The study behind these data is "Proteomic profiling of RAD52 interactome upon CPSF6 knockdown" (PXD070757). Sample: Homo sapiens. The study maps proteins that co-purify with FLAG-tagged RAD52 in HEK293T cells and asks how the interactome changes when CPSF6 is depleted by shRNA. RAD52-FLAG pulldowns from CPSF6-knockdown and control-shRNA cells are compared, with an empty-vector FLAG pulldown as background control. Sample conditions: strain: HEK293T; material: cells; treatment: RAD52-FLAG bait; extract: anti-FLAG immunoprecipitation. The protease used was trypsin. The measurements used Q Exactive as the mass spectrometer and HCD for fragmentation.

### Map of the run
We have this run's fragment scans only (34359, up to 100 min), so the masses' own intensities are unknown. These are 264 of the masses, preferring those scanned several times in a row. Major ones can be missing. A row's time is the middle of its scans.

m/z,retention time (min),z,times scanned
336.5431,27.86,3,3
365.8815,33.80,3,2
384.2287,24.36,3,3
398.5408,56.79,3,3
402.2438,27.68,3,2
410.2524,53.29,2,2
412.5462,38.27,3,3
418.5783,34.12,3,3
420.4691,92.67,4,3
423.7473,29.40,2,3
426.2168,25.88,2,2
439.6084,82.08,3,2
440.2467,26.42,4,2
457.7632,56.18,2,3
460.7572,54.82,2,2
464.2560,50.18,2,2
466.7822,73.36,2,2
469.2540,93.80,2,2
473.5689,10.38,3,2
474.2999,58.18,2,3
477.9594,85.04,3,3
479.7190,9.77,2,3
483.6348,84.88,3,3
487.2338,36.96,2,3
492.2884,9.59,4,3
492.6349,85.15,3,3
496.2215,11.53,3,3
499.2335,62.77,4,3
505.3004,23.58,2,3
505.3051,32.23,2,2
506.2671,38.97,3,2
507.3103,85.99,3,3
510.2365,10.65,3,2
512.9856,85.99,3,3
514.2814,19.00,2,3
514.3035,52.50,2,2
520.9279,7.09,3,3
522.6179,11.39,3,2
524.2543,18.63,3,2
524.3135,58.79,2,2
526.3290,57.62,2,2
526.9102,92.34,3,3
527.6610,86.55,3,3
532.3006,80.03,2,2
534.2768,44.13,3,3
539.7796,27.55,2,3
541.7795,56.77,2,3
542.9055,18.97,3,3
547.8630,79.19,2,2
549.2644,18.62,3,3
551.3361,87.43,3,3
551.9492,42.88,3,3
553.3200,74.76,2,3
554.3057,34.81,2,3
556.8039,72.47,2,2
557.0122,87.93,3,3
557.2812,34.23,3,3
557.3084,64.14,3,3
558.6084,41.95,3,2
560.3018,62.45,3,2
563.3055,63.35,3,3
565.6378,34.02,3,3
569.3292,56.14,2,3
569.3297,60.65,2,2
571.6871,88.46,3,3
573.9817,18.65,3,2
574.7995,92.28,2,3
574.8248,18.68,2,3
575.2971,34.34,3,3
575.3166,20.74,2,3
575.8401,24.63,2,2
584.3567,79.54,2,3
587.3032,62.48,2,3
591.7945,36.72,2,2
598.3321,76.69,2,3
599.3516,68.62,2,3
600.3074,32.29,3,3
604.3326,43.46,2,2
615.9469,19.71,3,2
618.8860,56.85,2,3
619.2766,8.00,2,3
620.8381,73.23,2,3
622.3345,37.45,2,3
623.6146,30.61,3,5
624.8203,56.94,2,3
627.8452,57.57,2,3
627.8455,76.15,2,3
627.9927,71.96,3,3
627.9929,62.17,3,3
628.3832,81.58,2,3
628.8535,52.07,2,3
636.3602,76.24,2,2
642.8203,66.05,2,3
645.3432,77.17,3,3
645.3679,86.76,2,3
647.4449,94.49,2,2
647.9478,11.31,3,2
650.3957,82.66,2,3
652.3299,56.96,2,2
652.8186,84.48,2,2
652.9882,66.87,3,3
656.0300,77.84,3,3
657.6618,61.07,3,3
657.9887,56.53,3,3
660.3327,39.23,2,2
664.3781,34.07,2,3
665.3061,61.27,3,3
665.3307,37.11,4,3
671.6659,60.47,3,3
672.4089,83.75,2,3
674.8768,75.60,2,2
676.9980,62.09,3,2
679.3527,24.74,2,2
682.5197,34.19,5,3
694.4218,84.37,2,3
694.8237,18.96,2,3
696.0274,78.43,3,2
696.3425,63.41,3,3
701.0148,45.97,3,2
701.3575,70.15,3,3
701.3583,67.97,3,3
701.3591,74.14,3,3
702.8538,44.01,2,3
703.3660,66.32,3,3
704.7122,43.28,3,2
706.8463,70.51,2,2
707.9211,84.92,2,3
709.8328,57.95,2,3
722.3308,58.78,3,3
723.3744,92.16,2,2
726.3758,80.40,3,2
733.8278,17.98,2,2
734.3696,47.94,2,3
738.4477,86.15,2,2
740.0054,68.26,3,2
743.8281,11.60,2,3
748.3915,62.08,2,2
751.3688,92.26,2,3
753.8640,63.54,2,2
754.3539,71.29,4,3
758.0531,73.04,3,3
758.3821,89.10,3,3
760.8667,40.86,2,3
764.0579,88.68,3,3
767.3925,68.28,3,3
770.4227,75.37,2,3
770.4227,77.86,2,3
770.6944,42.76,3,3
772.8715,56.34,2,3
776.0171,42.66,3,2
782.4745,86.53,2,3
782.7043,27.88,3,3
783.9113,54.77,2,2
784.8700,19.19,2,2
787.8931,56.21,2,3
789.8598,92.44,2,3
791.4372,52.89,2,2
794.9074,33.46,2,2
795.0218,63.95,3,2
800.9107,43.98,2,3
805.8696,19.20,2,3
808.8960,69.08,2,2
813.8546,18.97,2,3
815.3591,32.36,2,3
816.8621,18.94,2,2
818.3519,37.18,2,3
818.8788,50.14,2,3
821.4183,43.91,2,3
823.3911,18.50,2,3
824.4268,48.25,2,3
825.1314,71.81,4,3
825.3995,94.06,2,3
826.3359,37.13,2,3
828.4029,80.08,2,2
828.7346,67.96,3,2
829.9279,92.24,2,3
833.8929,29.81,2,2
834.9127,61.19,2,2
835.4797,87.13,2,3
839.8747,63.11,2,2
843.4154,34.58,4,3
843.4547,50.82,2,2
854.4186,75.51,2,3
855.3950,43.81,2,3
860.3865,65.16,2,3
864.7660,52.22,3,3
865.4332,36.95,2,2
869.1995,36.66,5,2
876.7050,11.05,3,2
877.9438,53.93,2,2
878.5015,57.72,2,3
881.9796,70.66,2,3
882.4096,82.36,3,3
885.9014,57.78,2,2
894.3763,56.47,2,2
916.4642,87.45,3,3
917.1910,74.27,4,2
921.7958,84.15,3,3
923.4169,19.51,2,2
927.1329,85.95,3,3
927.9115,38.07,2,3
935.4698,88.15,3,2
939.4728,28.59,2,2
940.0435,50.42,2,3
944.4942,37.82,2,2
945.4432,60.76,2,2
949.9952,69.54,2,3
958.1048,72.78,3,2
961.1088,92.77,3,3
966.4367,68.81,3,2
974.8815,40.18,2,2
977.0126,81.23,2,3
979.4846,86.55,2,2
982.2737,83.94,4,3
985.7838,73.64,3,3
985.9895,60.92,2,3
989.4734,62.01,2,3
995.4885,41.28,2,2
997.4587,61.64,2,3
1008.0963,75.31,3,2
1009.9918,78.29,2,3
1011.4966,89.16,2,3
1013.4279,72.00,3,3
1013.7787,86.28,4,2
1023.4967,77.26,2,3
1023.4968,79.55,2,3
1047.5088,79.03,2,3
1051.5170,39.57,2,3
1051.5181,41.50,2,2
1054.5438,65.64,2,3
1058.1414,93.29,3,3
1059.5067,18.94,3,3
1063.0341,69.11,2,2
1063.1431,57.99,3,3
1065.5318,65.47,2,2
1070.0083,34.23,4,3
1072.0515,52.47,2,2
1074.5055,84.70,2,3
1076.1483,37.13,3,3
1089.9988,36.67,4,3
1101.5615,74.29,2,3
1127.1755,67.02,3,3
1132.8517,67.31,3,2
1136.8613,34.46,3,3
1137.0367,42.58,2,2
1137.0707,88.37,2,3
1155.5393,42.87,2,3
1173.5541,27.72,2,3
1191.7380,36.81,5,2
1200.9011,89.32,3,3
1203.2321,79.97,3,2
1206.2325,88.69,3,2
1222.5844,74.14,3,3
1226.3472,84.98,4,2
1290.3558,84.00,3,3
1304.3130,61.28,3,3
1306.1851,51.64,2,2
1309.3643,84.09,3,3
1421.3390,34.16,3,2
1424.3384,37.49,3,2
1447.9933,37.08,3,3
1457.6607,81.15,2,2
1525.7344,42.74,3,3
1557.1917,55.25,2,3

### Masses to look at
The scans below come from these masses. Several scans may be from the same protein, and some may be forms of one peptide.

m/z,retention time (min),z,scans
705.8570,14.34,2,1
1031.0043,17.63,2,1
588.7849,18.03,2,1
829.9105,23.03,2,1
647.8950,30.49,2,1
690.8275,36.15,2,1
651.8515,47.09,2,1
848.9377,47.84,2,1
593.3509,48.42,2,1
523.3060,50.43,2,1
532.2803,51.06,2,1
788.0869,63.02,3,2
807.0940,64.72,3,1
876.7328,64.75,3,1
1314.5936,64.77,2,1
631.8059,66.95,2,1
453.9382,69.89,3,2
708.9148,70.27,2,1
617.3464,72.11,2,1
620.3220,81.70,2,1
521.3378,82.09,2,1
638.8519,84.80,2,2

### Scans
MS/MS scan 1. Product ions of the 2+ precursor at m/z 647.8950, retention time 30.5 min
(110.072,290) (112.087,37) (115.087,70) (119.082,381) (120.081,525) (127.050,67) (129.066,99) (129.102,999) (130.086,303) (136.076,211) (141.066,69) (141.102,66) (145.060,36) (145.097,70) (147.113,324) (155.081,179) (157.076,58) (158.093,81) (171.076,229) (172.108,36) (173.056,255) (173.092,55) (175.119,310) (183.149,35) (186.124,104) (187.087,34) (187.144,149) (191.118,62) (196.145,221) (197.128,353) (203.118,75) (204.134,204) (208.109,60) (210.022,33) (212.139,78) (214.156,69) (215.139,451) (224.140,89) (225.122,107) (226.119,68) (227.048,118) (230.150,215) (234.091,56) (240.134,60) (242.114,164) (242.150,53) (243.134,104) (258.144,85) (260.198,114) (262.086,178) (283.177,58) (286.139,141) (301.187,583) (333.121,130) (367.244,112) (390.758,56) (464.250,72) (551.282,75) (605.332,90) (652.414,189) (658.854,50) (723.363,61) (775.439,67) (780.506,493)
Match: [Carbamyl]-EITKPLRPLGK (75%) or something unlisted (25%)
Source protein: Eukaryotic translation initiation factor 4 gamma 1 (EIF4G1, Q04637), if the peptide is right
Peak labels: 112.087 imm R-NH3 | 129.102 y1-H2O | 130.086 y1-NH3 | 145.060 a1 | 147.113 y1 | 173.056 b1 | 186.124 y2-H2O | 204.134 y2 | 258.144 a2 | 286.139 b2 | 390.758 y7²⁺ | 780.506 y7

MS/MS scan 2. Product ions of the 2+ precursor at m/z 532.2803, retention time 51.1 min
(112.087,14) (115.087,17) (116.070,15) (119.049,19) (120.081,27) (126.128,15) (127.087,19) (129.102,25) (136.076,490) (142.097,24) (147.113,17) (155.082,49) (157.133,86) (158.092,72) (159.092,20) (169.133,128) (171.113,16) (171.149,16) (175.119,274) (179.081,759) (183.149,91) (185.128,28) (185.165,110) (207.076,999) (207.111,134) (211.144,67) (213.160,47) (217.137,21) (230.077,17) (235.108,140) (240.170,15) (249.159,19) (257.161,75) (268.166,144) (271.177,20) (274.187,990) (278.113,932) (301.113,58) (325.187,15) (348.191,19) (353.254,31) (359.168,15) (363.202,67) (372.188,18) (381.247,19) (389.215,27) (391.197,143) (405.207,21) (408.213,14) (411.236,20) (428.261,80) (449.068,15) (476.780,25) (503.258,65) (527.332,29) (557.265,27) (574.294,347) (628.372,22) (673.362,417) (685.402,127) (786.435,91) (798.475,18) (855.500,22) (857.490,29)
Match: YNLVQGQNK (45%) or YNVLQGQNK (25%) or something unlisted (30%)
Two adjacent residues could be the other way round.
Peak labels, assuming the first: 129.102 y1-H2O | 136.076 imm Y | 147.113 y1 | 278.113 b2 | 363.202 a3 | 372.188 y3-NH3 | 389.215 y3 | 391.197 b3 | 557.265 y5-NH3 | 574.294 y5 | 673.362 y6

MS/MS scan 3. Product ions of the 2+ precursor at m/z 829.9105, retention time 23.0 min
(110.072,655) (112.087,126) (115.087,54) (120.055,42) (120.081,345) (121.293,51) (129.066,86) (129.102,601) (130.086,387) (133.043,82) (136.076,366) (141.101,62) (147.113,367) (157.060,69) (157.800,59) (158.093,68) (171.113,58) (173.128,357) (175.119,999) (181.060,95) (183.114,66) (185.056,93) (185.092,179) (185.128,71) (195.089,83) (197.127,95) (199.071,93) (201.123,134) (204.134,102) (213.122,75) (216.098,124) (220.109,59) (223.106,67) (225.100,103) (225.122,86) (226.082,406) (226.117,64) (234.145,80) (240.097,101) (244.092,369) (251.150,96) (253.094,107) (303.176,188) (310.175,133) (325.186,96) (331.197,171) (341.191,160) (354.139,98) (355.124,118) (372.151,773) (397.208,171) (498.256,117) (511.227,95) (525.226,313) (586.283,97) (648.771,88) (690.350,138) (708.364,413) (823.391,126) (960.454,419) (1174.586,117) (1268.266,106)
Match: NEQLTLHDERFEK (99%)
Source protein: Protein LTV1 homolog (LTV1, Q96GA3)
Peak labels: 110.072 imm H | 112.087 imm R-NH3 | 120.081 imm F | 129.102 y1-H2O | 130.086 y1-NH3 | 147.113 y1 | 216.098 a2 | 225.100 int HD-CO | 226.082 b2-H2O | 244.092 b2 | 251.150 int LH | 253.094 int HD | 354.139 b3-H2O | 355.124 b3-NH3 | 372.151 b3 | 586.283 b5 | 690.350 y5-H2O | 708.364 y5 | 823.391 y6 | 960.454 y7 | 1174.586 y9

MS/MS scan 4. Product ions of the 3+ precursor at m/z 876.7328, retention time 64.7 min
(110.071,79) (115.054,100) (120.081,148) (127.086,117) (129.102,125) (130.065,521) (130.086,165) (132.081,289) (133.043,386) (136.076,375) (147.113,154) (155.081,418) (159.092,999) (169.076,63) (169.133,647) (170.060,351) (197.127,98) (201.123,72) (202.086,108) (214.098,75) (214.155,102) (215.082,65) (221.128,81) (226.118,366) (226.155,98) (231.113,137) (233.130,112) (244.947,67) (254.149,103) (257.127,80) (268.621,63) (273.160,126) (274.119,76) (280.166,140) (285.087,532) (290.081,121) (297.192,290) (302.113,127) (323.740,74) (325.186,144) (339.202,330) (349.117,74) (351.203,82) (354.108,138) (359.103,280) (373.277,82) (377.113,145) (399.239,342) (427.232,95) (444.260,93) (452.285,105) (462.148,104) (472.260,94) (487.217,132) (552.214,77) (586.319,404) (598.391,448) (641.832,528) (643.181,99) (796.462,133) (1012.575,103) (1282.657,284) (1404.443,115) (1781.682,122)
Match: WDC[Carbamidomethyl]ESIC[Carbamidomethyl]STYSNLYNHPQLIK (90%)
Source protein: Protein LTV1 homolog (LTV1, Q96GA3)
Peak labels: 110.071 imm H | 129.102 y1-H2O | 130.086 y1-NH3 | 133.043 imm C(cam) | 136.076 imm Y | 147.113 y1 | 159.092 imm W | 274.119 a2 | 302.113 b2 | 339.202 int PQL | 349.117 int C[Carbamidomethyl]ST | 359.103 int C[Carbamidomethyl]ES-H2O | 373.277 y3 | 377.113 int C[Carbamidomethyl]ES | 452.285 int PQLI | 462.148 b3 | 598.391 y5 | 1012.575 y8

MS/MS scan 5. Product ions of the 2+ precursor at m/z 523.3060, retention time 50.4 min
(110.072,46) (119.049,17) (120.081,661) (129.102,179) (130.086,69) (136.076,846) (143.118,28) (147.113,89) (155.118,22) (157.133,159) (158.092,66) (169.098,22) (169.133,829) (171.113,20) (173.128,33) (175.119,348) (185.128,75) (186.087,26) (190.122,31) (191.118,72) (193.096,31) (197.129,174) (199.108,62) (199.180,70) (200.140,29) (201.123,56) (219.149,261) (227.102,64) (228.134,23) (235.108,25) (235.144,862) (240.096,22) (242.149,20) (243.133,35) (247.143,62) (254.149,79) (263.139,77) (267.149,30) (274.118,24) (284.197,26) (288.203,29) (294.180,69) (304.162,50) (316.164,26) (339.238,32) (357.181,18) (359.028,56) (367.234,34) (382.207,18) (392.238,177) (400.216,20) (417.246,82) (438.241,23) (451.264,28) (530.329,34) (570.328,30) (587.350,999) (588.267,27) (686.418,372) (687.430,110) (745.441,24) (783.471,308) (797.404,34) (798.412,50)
Match: YVPVGLLER (99%)
Source protein: tRNA-dihydrouridine(47) synthase [NAD(P)(+)]-like (DUS3L, Q96G46)
Peak labels: 136.076 imm Y | 143.118 int GL-CO | 158.092 y1-NH3 | 169.133 int VP-CO | 171.113 int GL | 175.119 y1 | 197.129 int VP | 235.144 a2 | 243.133 int LE | 254.149 int PVG | 263.139 b2 | 284.197 int GLL | 294.180 y5²⁺ | 304.162 y2 | 367.234 int PVGL | 392.238 y7²⁺ | 400.216 y3-NH3 | 417.246 y3 | 530.329 y4 | 570.328 y5-NH3 | 587.350 y5 | 686.418 y6 | 783.471 y7

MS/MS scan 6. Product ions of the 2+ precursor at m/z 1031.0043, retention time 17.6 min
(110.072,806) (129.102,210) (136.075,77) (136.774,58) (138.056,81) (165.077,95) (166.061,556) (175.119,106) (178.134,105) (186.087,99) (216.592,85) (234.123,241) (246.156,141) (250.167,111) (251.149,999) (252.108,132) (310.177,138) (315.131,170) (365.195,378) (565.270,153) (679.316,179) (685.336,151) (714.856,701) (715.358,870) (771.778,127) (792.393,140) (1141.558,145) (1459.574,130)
Match: IHNAENIQPGEQKYEYK (90%)
Source protein: Eukaryotic translation initiation factor 4 gamma 1 (EIF4G1, Q04637)
Peak labels: 110.072 imm H | 129.102 y1-H2O | 136.075 imm Y | 186.087 int NA | 251.149 b2 | 252.108 int HN | 310.177 y2 | 315.131 int NAE | 365.195 b3 | 565.270 b5 | 679.316 b6 | 792.393 b7 | 1141.558 y9

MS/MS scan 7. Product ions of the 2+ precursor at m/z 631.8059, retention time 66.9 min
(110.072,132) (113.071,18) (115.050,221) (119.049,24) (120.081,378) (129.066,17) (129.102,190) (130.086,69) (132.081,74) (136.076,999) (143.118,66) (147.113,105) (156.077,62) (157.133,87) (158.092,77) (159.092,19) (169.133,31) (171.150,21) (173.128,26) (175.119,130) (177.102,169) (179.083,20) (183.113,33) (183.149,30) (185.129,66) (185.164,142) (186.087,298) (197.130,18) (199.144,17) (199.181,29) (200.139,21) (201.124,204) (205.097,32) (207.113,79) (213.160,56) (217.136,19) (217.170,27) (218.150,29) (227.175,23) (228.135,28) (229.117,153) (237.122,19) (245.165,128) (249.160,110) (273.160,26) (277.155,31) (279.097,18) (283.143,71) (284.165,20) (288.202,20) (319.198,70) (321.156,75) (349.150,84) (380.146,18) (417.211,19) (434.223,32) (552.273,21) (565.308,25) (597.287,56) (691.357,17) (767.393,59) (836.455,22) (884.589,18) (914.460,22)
Match: [Carbamyl]-AAYFGIYDTAK (90%)
Source protein: ADP/ATP translocase 2 (SLC25A5, P05141)
Peak labels: 115.050 b1 | 120.081 imm F | 129.102 y1-H2O | 130.086 y1-NH3 | 136.076 imm Y | 147.113 y1 | 158.092 a2 | 177.102 int FG-CO | 186.087 b2 | 200.139 y2-H2O | 201.124 y2-NH3 | 205.097 int FG | 218.150 y2 | 249.160 int IY-CO | 277.155 int IY | 279.097 int YD | 319.198 y3 | 321.156 a3 | 349.150 b3 | 380.146 int YDT | 434.223 y4 | 597.287 y5 | 767.393 y7 | 914.460 y8

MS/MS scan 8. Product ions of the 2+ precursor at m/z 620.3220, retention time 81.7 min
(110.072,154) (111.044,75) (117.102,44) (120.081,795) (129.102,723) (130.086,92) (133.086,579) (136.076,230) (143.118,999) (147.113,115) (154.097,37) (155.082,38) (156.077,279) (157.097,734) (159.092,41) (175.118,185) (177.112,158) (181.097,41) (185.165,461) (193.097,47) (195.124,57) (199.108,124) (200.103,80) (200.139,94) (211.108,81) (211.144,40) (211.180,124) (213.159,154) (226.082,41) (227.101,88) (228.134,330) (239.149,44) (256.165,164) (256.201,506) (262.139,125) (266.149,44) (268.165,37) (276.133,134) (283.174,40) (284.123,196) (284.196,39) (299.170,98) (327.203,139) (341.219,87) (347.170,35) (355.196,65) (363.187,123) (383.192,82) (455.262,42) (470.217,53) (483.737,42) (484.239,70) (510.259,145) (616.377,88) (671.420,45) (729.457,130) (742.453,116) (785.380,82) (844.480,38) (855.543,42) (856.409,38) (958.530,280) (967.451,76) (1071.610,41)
Match: [Carbamyl]-LVQAFQFTDK (90%)
Source protein: Peroxiredoxin-1 (PRDX1, Q06830)
Peak labels: 120.081 imm F | 129.102 a1 | 130.086 y1-NH3 | 147.113 y1 | 157.097 b1 | 256.165 b2 | 262.139 y2 | 299.170 int VQA | 347.170 int QAF | 363.187 y3 | 455.262 b4 | 483.737 y8-H2O²⁺ | 510.259 y4 | 785.380 y6 | 967.451 y8-NH3

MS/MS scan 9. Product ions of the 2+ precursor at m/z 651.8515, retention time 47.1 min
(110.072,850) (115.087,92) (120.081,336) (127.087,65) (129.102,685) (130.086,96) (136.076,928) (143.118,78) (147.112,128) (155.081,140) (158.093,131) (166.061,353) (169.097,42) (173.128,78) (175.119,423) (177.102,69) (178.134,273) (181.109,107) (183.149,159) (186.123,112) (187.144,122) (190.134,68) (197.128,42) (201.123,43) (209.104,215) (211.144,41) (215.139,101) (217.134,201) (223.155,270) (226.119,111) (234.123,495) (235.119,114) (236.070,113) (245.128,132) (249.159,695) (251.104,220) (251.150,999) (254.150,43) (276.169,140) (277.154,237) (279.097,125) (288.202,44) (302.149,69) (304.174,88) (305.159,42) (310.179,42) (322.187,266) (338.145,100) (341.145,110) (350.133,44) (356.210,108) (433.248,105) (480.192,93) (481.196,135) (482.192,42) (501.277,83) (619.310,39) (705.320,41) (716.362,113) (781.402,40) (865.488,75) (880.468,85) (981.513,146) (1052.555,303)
Match: LHATVMNTLFR (99%)
Source protein: Isoform 2 of Activating signal cointegrator 1 complex subunit 1 (ASCC1, Q8N9N2-2) (or a close relative)
Peak labels: 110.072 imm H | 120.081 imm F | 158.093 y1-NH3 | 175.119 y1 | 223.155 a2 | 251.150 b2 | 304.174 b3-H2O | 305.159 y2-NH3 | 322.187 b3 | 781.402 y6 | 880.468 y7 | 981.513 b9 | 1052.555 y9

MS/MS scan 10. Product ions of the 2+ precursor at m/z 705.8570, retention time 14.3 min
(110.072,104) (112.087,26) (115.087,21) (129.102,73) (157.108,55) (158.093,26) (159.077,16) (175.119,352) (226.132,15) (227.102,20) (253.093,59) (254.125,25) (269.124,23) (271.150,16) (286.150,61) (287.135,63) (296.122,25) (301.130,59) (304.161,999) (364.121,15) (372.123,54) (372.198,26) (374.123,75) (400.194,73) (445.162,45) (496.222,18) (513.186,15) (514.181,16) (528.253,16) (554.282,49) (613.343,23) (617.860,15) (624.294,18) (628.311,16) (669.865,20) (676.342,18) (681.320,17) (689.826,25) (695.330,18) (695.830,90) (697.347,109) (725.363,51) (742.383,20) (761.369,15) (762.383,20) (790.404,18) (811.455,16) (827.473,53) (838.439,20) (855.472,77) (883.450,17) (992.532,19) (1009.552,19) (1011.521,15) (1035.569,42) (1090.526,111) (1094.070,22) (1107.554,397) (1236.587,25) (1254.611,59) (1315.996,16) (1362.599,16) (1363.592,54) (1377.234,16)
Match: RNEQLTLHDER (99%)
Source protein: Protein LTV1 homolog (LTV1, Q96GA3)
Peak labels: 110.072 imm H | 112.087 imm R-NH3 | 157.108 y1-H2O | 158.093 y1-NH3 | 175.119 y1 | 253.093 int HD | 254.125 b2-NH3 | 271.150 b2 | 286.150 y2-H2O | 287.135 y2-NH3 | 304.161 y2 | 372.198 a3 | 400.194 b3 | 528.253 b4 | 554.282 b9²⁺ | 697.347 precursor-NH3²⁺ | 725.363 b6-NH3 | 742.383 b6 | 827.473 a7 | 838.439 b7-NH3 | 855.472 b7 | 883.450 y7 | 992.532 b8 | 1011.521 y8 | 1090.526 b9-NH3 | 1107.554 b9 | 1236.587 b10 | 1254.611 y10

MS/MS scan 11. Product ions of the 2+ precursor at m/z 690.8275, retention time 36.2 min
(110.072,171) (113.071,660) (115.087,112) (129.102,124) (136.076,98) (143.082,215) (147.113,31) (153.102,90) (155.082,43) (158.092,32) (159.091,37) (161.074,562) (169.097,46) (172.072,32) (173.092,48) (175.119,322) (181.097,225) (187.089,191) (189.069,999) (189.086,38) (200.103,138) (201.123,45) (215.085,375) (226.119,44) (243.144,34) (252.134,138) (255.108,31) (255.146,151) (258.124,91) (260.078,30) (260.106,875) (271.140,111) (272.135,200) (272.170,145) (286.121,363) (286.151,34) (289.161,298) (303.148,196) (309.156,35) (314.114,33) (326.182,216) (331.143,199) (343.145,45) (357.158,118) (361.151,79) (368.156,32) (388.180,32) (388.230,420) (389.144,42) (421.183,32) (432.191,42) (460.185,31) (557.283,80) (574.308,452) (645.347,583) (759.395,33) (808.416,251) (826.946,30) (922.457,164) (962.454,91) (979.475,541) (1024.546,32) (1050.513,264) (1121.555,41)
Match: GMAAAGNYAWVNR (99%)
Source protein: RNA-splicing ligase RtcB homolog (RTCB, Q9Y3I0)
Peak labels: 115.087 int AA-CO | 136.076 imm Y | 143.082 int AA | 158.092 y1-NH3 | 159.091 imm W | 161.074 a2 | 172.072 int GN | 175.119 y1 | 189.069 b2 | 200.103 int AAG | 258.124 int AW | 260.106 b3 | 271.140 int AAAG | 272.135 y2-NH3 | 289.161 y2 | 303.148 a4 | 331.143 b4 | 388.230 y3 | 557.283 y4-NH3 | 574.308 y4 | 645.347 y5 | 808.416 y6 | 922.457 y7 | 962.454 y8-NH3 | 979.475 y8 | 1050.513 y9 | 1121.555 y10

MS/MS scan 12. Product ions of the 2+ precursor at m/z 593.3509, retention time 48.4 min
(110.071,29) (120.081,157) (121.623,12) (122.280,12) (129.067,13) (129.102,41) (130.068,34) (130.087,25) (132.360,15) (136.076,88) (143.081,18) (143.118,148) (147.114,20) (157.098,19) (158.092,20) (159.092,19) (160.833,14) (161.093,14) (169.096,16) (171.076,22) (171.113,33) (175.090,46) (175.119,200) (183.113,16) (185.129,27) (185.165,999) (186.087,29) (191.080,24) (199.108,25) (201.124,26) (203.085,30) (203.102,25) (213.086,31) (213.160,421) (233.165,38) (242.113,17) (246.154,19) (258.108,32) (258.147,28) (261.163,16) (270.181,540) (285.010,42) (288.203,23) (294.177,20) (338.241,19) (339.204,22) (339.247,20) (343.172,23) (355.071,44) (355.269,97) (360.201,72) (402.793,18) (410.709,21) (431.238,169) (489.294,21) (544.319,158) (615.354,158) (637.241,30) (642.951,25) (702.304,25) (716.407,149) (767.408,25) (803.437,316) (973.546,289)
Match: IVGLSTALANAR (99%)
Source protein: Activating signal cointegrator 1 complex subunit 3 (ASCC3, Q8N3C0)
Peak labels: 129.102 int VG-CO | 143.118 int GL-CO | 157.098 int VG | 158.092 y1-NH3 | 171.113 int GL | 175.119 y1 | 183.113 int LS-H2O | 185.129 int AL | 185.165 a2 | 186.087 int AN | 201.124 int LS | 213.160 b2 | 246.154 y2 | 258.147 int GLS | 270.181 b3 | 343.172 y3-NH3 | 360.201 y3 | 431.238 y4 | 544.319 y5 | 615.354 y6 | 716.407 y7 | 803.437 y8 | 973.546 y10

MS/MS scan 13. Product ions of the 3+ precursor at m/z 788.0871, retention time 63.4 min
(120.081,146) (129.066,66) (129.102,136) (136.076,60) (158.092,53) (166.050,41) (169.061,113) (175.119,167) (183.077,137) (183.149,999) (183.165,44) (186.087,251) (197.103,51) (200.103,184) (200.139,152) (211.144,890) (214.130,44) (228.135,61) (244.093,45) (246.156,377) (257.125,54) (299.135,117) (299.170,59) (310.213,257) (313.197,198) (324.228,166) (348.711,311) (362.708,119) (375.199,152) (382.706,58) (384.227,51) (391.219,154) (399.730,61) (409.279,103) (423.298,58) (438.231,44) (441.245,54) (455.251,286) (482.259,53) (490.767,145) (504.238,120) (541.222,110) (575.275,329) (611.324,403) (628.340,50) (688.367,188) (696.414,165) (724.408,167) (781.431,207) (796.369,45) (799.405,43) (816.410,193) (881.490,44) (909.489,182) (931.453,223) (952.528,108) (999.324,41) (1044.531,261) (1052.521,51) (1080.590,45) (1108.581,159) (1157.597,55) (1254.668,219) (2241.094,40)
Match: VGRPSNIGQAQPIIDQLAEEAR (99%)
Source protein: Poly(U)-binding-splicing factor PUF60 (PUF60, Q9UHX1)
Peak labels: 129.102 a2 | 158.092 y1-NH3 | 175.119 y1 | 183.149 int PI-CO | 186.087 int GQ | 200.103 int QA | 200.139 int NI-CO | 211.144 int PI | 214.130 int GR | 228.135 int NI | 244.093 int DQ | 246.156 y2 | 257.125 int GQA | 299.135 int PSN | 299.170 int IGQ | 313.197 b3 | 324.228 int PII | 362.708 b7²⁺ | 375.199 y3 | 382.706 b8-NH3²⁺ | 391.219 b8²⁺ | 455.251 b9²⁺ | 482.259 b10-NH3²⁺ | 490.767 b10²⁺ | 504.238 y4 | 575.275 y5 | 611.324 b6 | 688.367 y6 | 696.414 a7 | 724.408 b7 | 781.431 b8 | 881.490 a9 | 909.489 b9 | 931.453 y8 | 1044.531 y9 | 1080.590 a11 | 1108.581 b11 | 1254.668 y11

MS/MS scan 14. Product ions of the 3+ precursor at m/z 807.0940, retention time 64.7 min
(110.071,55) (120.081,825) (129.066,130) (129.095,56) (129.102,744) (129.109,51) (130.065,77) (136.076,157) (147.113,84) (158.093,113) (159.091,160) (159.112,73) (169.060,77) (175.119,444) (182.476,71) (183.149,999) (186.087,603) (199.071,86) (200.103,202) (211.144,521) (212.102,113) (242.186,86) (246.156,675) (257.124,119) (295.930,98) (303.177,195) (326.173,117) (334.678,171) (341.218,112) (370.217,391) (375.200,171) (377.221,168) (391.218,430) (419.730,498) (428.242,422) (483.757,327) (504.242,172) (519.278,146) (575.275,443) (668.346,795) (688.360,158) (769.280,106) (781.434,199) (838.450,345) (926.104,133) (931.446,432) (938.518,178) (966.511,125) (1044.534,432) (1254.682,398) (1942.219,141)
Compared with scan 13, this peptide measures about 57.02 Da heavier. The peaks in common include that scan's y2, y3, y4, y5, y6, y8, y9 and y11. Shifted by that mass, divided by the ion's charge: scan 13's b3 to 370.217, b6 to 668.346, b7 to 781.434, b7²⁺ to 391.218, b8 to 838.450.
Match: [Carbamidomethyl]-VGRPSNIGQAQPIIDQLAEEAR (75%) or something unlisted (25%)
Source protein: Poly(U)-binding-splicing factor PUF60 (PUF60, Q9UHX1), if the peptide is right
Peak labels: 129.102 a1 | 158.093 y1-NH3 | 175.119 y1 | 183.149 int PI-CO | 186.087 int GQ | 200.103 int QA | 211.144 int PI | 246.156 y2 | 257.124 int GQA | 334.678 b6²⁺ | 370.217 b3 | 375.200 y3 | 391.218 b7²⁺ | 419.730 b8²⁺ | 483.757 b9²⁺ | 504.242 y4 | 519.278 b10²⁺ | 575.275 y5 | 668.346 b6 | 688.360 y6 | 781.434 b7 | 838.450 b8 | 931.446 y8 | 938.518 a9 | 966.511 b9 | 1044.534 y9 | 1254.682 y11

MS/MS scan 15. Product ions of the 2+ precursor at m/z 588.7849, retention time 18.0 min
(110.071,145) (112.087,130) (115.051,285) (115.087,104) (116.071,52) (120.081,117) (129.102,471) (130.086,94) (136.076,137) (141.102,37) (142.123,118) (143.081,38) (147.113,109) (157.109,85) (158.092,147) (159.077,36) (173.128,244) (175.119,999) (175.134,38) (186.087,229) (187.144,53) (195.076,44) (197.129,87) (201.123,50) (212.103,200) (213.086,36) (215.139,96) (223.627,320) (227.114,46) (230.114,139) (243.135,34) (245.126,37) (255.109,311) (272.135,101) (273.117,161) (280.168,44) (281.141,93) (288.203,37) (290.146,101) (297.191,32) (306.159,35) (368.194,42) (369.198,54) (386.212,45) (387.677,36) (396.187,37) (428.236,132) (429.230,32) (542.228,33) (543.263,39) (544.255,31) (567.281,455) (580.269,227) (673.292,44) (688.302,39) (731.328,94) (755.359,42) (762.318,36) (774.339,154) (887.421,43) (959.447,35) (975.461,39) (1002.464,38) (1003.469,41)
Match: [Carbamyl]-AASLTEDRDR (90%)
Source protein: Eukaryotic translation initiation factor 4 gamma 1 (EIF4G1, Q04637)
Peak labels: 112.087 imm R-NH3 | 115.051 b1 | 157.109 y1-H2O | 158.092 a2 | 159.077 int AS | 173.128 int SL-CO | 175.119 y1 | 186.087 b2 | 187.144 int LT-CO | 197.129 int LT-H2O | 201.123 int SL | 215.139 int LT | 245.126 a3 | 255.109 b3-H2O | 272.135 y2-H2O | 273.117 b3 | 290.146 y2 | 368.194 b4-H2O | 387.677 y6-NH3²⁺ | 396.187 y6²⁺ | 428.236 y3-H2O | 543.263 y4-H2O | 544.255 y4-NH3 | 580.269 precursor-NH3²⁺ | 673.292 y5-NH3 | 731.328 b7 | 774.339 y6-NH3 | 887.421 b8

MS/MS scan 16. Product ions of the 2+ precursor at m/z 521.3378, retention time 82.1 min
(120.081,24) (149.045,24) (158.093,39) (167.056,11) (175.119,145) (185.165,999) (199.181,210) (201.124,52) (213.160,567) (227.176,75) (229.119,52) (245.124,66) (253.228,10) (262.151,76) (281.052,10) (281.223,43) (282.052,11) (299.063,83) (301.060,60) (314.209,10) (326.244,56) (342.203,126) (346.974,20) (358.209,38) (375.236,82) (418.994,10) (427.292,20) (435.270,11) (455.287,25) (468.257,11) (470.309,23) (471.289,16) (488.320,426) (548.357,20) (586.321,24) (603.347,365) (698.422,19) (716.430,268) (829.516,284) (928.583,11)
Match: LVILEVLSR (99%)
Source protein: Sperm-associated antigen 5 (SPAG5, Q96R06)
Peak labels: 158.093 y1-NH3 | 175.119 y1 | 185.165 a2 | 199.181 int IL-CO | 201.124 int LS | 213.160 b2 | 227.176 int IL | 229.119 int EV | 245.124 y2-NH3 | 262.151 y2 | 326.244 b3 | 342.203 int LEV | 358.209 y3-NH3 | 375.236 y3 | 455.287 int VILE | 586.321 y5-NH3 | 603.347 y5 | 698.422 y6-H2O | 716.430 y6 | 829.516 y7 | 928.583 y8

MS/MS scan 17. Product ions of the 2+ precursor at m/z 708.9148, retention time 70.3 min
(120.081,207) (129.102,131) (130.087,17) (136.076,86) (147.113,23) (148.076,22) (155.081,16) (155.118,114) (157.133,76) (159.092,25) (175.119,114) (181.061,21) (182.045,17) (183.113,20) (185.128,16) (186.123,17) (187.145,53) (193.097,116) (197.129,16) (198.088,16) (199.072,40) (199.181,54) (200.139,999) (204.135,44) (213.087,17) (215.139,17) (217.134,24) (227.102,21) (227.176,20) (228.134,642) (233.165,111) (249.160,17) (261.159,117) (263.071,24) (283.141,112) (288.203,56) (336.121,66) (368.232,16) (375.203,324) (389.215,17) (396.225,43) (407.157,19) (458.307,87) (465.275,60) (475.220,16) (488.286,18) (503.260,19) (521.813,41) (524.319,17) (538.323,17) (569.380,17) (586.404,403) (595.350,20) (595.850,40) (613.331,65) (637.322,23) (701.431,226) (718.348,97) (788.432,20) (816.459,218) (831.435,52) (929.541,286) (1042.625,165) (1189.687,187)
Match: [Carbamidomethyl]-GLFIIDDKGILR (70%) or something unlisted (30%)
Source protein: Peroxiredoxin-1 (PRDX1, Q06830) (or a close relative), if the peptide is right
Peak labels: 120.081 imm F | 175.119 y1 | 186.123 int KG | 199.181 int II-CO | 200.139 a2 | 227.176 int II | 228.134 b2 | 233.165 int LF-CO | 261.159 int LF | 288.203 y2 | 375.203 b3 | 458.307 y4 | 465.275 y8²⁺ | 488.286 b4 | 521.813 y9²⁺ | 569.380 y5-NH3 | 586.404 y5 | 595.350 y10²⁺ | 701.431 y6 | 816.459 y7 | 929.541 y8 | 1042.625 y9 | 1189.687 y10

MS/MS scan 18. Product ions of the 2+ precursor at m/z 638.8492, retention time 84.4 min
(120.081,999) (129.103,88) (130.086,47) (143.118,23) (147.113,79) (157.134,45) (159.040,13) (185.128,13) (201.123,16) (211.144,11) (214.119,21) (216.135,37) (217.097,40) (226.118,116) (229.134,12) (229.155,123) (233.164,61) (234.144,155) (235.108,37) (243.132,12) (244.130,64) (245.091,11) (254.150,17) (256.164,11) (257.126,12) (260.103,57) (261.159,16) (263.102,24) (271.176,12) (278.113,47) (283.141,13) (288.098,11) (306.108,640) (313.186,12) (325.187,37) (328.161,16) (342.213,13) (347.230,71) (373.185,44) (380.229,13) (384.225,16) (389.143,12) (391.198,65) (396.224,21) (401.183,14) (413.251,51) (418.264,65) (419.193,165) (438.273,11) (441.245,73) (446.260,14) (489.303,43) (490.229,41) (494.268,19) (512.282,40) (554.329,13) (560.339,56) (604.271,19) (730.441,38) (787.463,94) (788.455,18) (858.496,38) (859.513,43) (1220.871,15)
Match: [Carbamyl]-DFLAGGIAAAISK (90%)
Source protein: ADP/ATP translocase 3 (SLC25A6, P12236)
Peak labels: 120.081 imm F | 129.103 y1-H2O | 130.086 y1-NH3 | 147.113 y1 | 157.134 int LA-CO | 159.040 b1 | 185.128 int LA | 201.123 int IS | 214.119 int AAA | 216.135 y2-H2O | 233.164 int FL-CO | 234.144 y2 | 256.164 int IAA | 261.159 int FL | 278.113 a2 | 288.098 b2-H2O | 306.108 b2 | 313.186 int GIAA | 347.230 y3 | 391.198 a3 | 401.183 b3-H2O | 418.264 y4 | 419.193 b3 | 489.303 y5 | 490.229 b4 | 560.339 y6 | 604.271 b6 | 730.441 y8 | 787.463 y9 | 858.496 y10

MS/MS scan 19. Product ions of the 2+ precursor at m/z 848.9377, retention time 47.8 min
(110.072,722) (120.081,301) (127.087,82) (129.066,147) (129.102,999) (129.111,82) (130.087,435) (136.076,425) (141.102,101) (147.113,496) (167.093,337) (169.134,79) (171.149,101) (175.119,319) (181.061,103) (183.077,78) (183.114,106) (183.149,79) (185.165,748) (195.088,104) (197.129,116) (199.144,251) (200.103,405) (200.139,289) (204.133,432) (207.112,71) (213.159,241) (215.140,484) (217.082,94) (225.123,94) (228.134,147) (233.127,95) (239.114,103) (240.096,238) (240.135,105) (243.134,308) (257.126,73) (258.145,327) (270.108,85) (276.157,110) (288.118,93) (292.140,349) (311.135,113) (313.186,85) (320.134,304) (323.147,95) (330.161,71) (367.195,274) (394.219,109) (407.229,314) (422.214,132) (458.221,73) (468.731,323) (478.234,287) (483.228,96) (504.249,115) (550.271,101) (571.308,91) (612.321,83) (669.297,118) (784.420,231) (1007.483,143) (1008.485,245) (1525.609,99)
Match: [Carbamidomethyl]-GLGHQVATDALVAMEK (40%) or GLGH[Carbamidomethyl]QVATDALVAMEK (25%) or something unlisted (35%)
These differ only in where the modification sits.
Source protein: RNA-splicing ligase RtcB homolog (RTCB, Q9Y3I0), if the peptide is right
Peak labels, assuming the first: 110.072 imm H | 129.102 y1-H2O | 130.087 y1-NH3 | 147.113 y1 | 200.139 a2 | 228.134 b2 | 258.145 y2-H2O | 270.108 int ATD-H2O | 276.157 y2 | 288.118 int ATD | 323.147 int GHQ | 394.219 a4 | 422.214 b4 | 468.731 b9²⁺ | 478.234 y4 | 504.249 b10²⁺ | 550.271 b5 | 1007.483 b10

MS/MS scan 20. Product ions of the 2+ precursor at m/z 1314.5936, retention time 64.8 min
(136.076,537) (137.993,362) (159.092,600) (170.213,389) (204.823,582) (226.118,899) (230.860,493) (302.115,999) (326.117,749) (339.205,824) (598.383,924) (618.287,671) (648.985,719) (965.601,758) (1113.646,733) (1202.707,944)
Match: WDC[Carbamidomethyl]ESIC[Carbamidomethyl]STYSNLYNHPQLIK (60%) or something unlisted (40%)
Source protein: Protein LTV1 homolog (LTV1, Q96GA3), if the peptide is right
Peak labels: 136.076 imm Y | 159.092 imm W | 302.115 b2 | 339.205 int PQL | 598.383 y5

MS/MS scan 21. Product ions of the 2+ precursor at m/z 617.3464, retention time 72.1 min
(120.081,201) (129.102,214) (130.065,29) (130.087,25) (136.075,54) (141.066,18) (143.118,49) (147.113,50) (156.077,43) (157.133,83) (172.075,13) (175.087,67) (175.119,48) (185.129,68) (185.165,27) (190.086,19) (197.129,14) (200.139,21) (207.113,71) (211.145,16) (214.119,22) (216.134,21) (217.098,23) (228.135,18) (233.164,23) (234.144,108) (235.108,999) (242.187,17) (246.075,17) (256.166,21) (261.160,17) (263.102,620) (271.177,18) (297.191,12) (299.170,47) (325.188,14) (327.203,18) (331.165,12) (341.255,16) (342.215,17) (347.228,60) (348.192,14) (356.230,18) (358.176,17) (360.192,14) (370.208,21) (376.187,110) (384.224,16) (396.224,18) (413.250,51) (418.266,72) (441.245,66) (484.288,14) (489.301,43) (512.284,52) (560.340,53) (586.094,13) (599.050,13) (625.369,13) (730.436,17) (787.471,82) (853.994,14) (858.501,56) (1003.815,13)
Against scan 18, this peptide measures about 43.01 Da lighter. Shared peaks include scan 18's y1, y2, y3, y4, y5, y6, y9 and y10. Shifted by that mass: scan 18's b2 to 263.102, b3 to 376.187.
Match: DFLAGGIAAAISK (99%)
Source protein: ADP/ATP translocase 3 (SLC25A6, P12236)
Peak labels: 120.081 imm F | 129.102 y1-H2O | 130.087 y1-NH3 | 147.113 y1 | 157.133 int LA-CO | 185.129 int LA | 214.119 int AAA | 216.134 y2-H2O | 228.135 int GGI | 233.164 int FL-CO | 234.144 y2 | 235.108 a2 | 256.166 int IAA | 261.160 int FL | 263.102 b2 | 299.170 int LAGG | 327.203 int IAAA | 347.228 y3 | 348.192 a3 | 358.176 b3-H2O | 376.187 b3 | 418.266 y4 | 489.301 y5 | 560.340 y6 | 787.471 y9 | 858.501 y10

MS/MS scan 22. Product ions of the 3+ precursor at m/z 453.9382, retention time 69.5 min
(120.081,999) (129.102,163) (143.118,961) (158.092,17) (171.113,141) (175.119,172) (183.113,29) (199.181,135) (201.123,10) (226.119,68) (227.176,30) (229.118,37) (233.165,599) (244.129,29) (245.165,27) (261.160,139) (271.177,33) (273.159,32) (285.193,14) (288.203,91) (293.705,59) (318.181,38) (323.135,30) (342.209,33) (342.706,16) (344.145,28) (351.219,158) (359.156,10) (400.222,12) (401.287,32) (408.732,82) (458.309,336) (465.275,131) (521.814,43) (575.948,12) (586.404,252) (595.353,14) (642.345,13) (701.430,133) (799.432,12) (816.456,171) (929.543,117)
Match: GLFIIDDKGILR (99%)
Source protein: Peroxiredoxin-1 (PRDX1, Q06830) (or a close relative)
Peak labels: 120.081 imm F | 143.118 a2 | 158.092 y1-NH3 | 171.113 b2 | 175.119 y1 | 199.181 int II-CO | 201.123 int ID-CO | 227.176 int II | 229.118 int ID | 233.165 int LF-CO | 244.129 int DK | 261.160 int LF | 271.177 y2-NH3 | 285.193 y5-NH3²⁺ | 288.203 y2 | 293.705 y5²⁺ | 318.181 b3 | 342.706 y6-NH3²⁺ | 344.145 int IDD | 351.219 y6²⁺ | 359.156 int DDK | 400.222 y7-NH3²⁺ | 401.287 y3 | 408.732 y7²⁺ | 458.309 y4 | 465.275 y8²⁺ | 521.814 y9²⁺ | 586.404 y5 | 595.353 y10²⁺ | 701.430 y6 | 799.432 y7-NH3 | 816.456 y7 | 929.543 y8

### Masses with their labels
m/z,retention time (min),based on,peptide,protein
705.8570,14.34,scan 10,RNEQLTLHDER,LTV1
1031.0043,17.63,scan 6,IHNAENIQPGEQKYEYK,EIF4G1
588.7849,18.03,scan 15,[Carbamyl]-AASLTEDRDR,EIF4G1
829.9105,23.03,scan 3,NEQLTLHDERFEK,LTV1
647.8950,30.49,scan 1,[Carbamyl]-EITKPLRPLGK (uncertain),"EIF4G1, if the peptide is right"
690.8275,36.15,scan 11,GMAAAGNYAWVNR,RTCB
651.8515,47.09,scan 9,LHATVMNTLFR,ASCC1 (or a close relative)
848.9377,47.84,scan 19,[Carbamidomethyl]-GLGHQVATDALVAMEK (only a guess),"RTCB, if the peptide is right"
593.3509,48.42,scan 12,IVGLSTALANAR,ASCC3
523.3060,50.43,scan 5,YVPVGLLER,DUS3L
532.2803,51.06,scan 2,YNLVQGQNK (only a guess),-
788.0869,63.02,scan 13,VGRPSNIGQAQPIIDQLAEEAR,PUF60
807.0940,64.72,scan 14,[Carbamidomethyl]-VGRPSNIGQAQPIIDQLAEEAR (uncertain),"PUF60, if the peptide is right"
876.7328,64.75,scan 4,WDC[Carbamidomethyl]ESIC[Carbamidomethyl]STYSNLYNHPQLIK,LTV1
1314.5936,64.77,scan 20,WDC[Carbamidomethyl]ESIC[Carbamidomethyl]STYSNLYNHPQLIK (uncertain),"LTV1, if the peptide is right"
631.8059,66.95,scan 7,[Carbamyl]-AAYFGIYDTAK,SLC25A5
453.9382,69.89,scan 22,GLFIIDDKGILR,PRDX1 (or a close relative)
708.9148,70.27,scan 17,[Carbamidomethyl]-GLFIIDDKGILR (uncertain),"PRDX1 (or a close relative), if the peptide is right"
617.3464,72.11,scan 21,DFLAGGIAAAISK,SLC25A6
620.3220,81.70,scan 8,[Carbamyl]-LVQAFQFTDK,PRDX1
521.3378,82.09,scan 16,LVILEVLSR,SPAG5
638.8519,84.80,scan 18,[Carbamyl]-DFLAGGIAAAISK,SLC25A6

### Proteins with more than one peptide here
- Scans 3, 4 and 10: 3 peptides of Protein LTV1 homolog (LTV1, Q96GA3). These scans cover residues 252-265 and 348-368 of its 475 residues. Scan 20 may belong here too.
- Scans 6 and 15: 2 peptides of Eukaryotic translation initiation factor 4 gamma 1 (EIF4G1, Q04637). These scans cover residues 581-597 and 1207-1216 of its 1599 residues. Scan 1 may belong here too.
- Scans 8 and 22: 2 peptides of Peroxiredoxin-1 (PRDX1, Q06830). These scans cover residues 129-140 and 159-168 of its 199 residues. 1 of the peptides could also come from a close relative. Scan 17 may belong here too.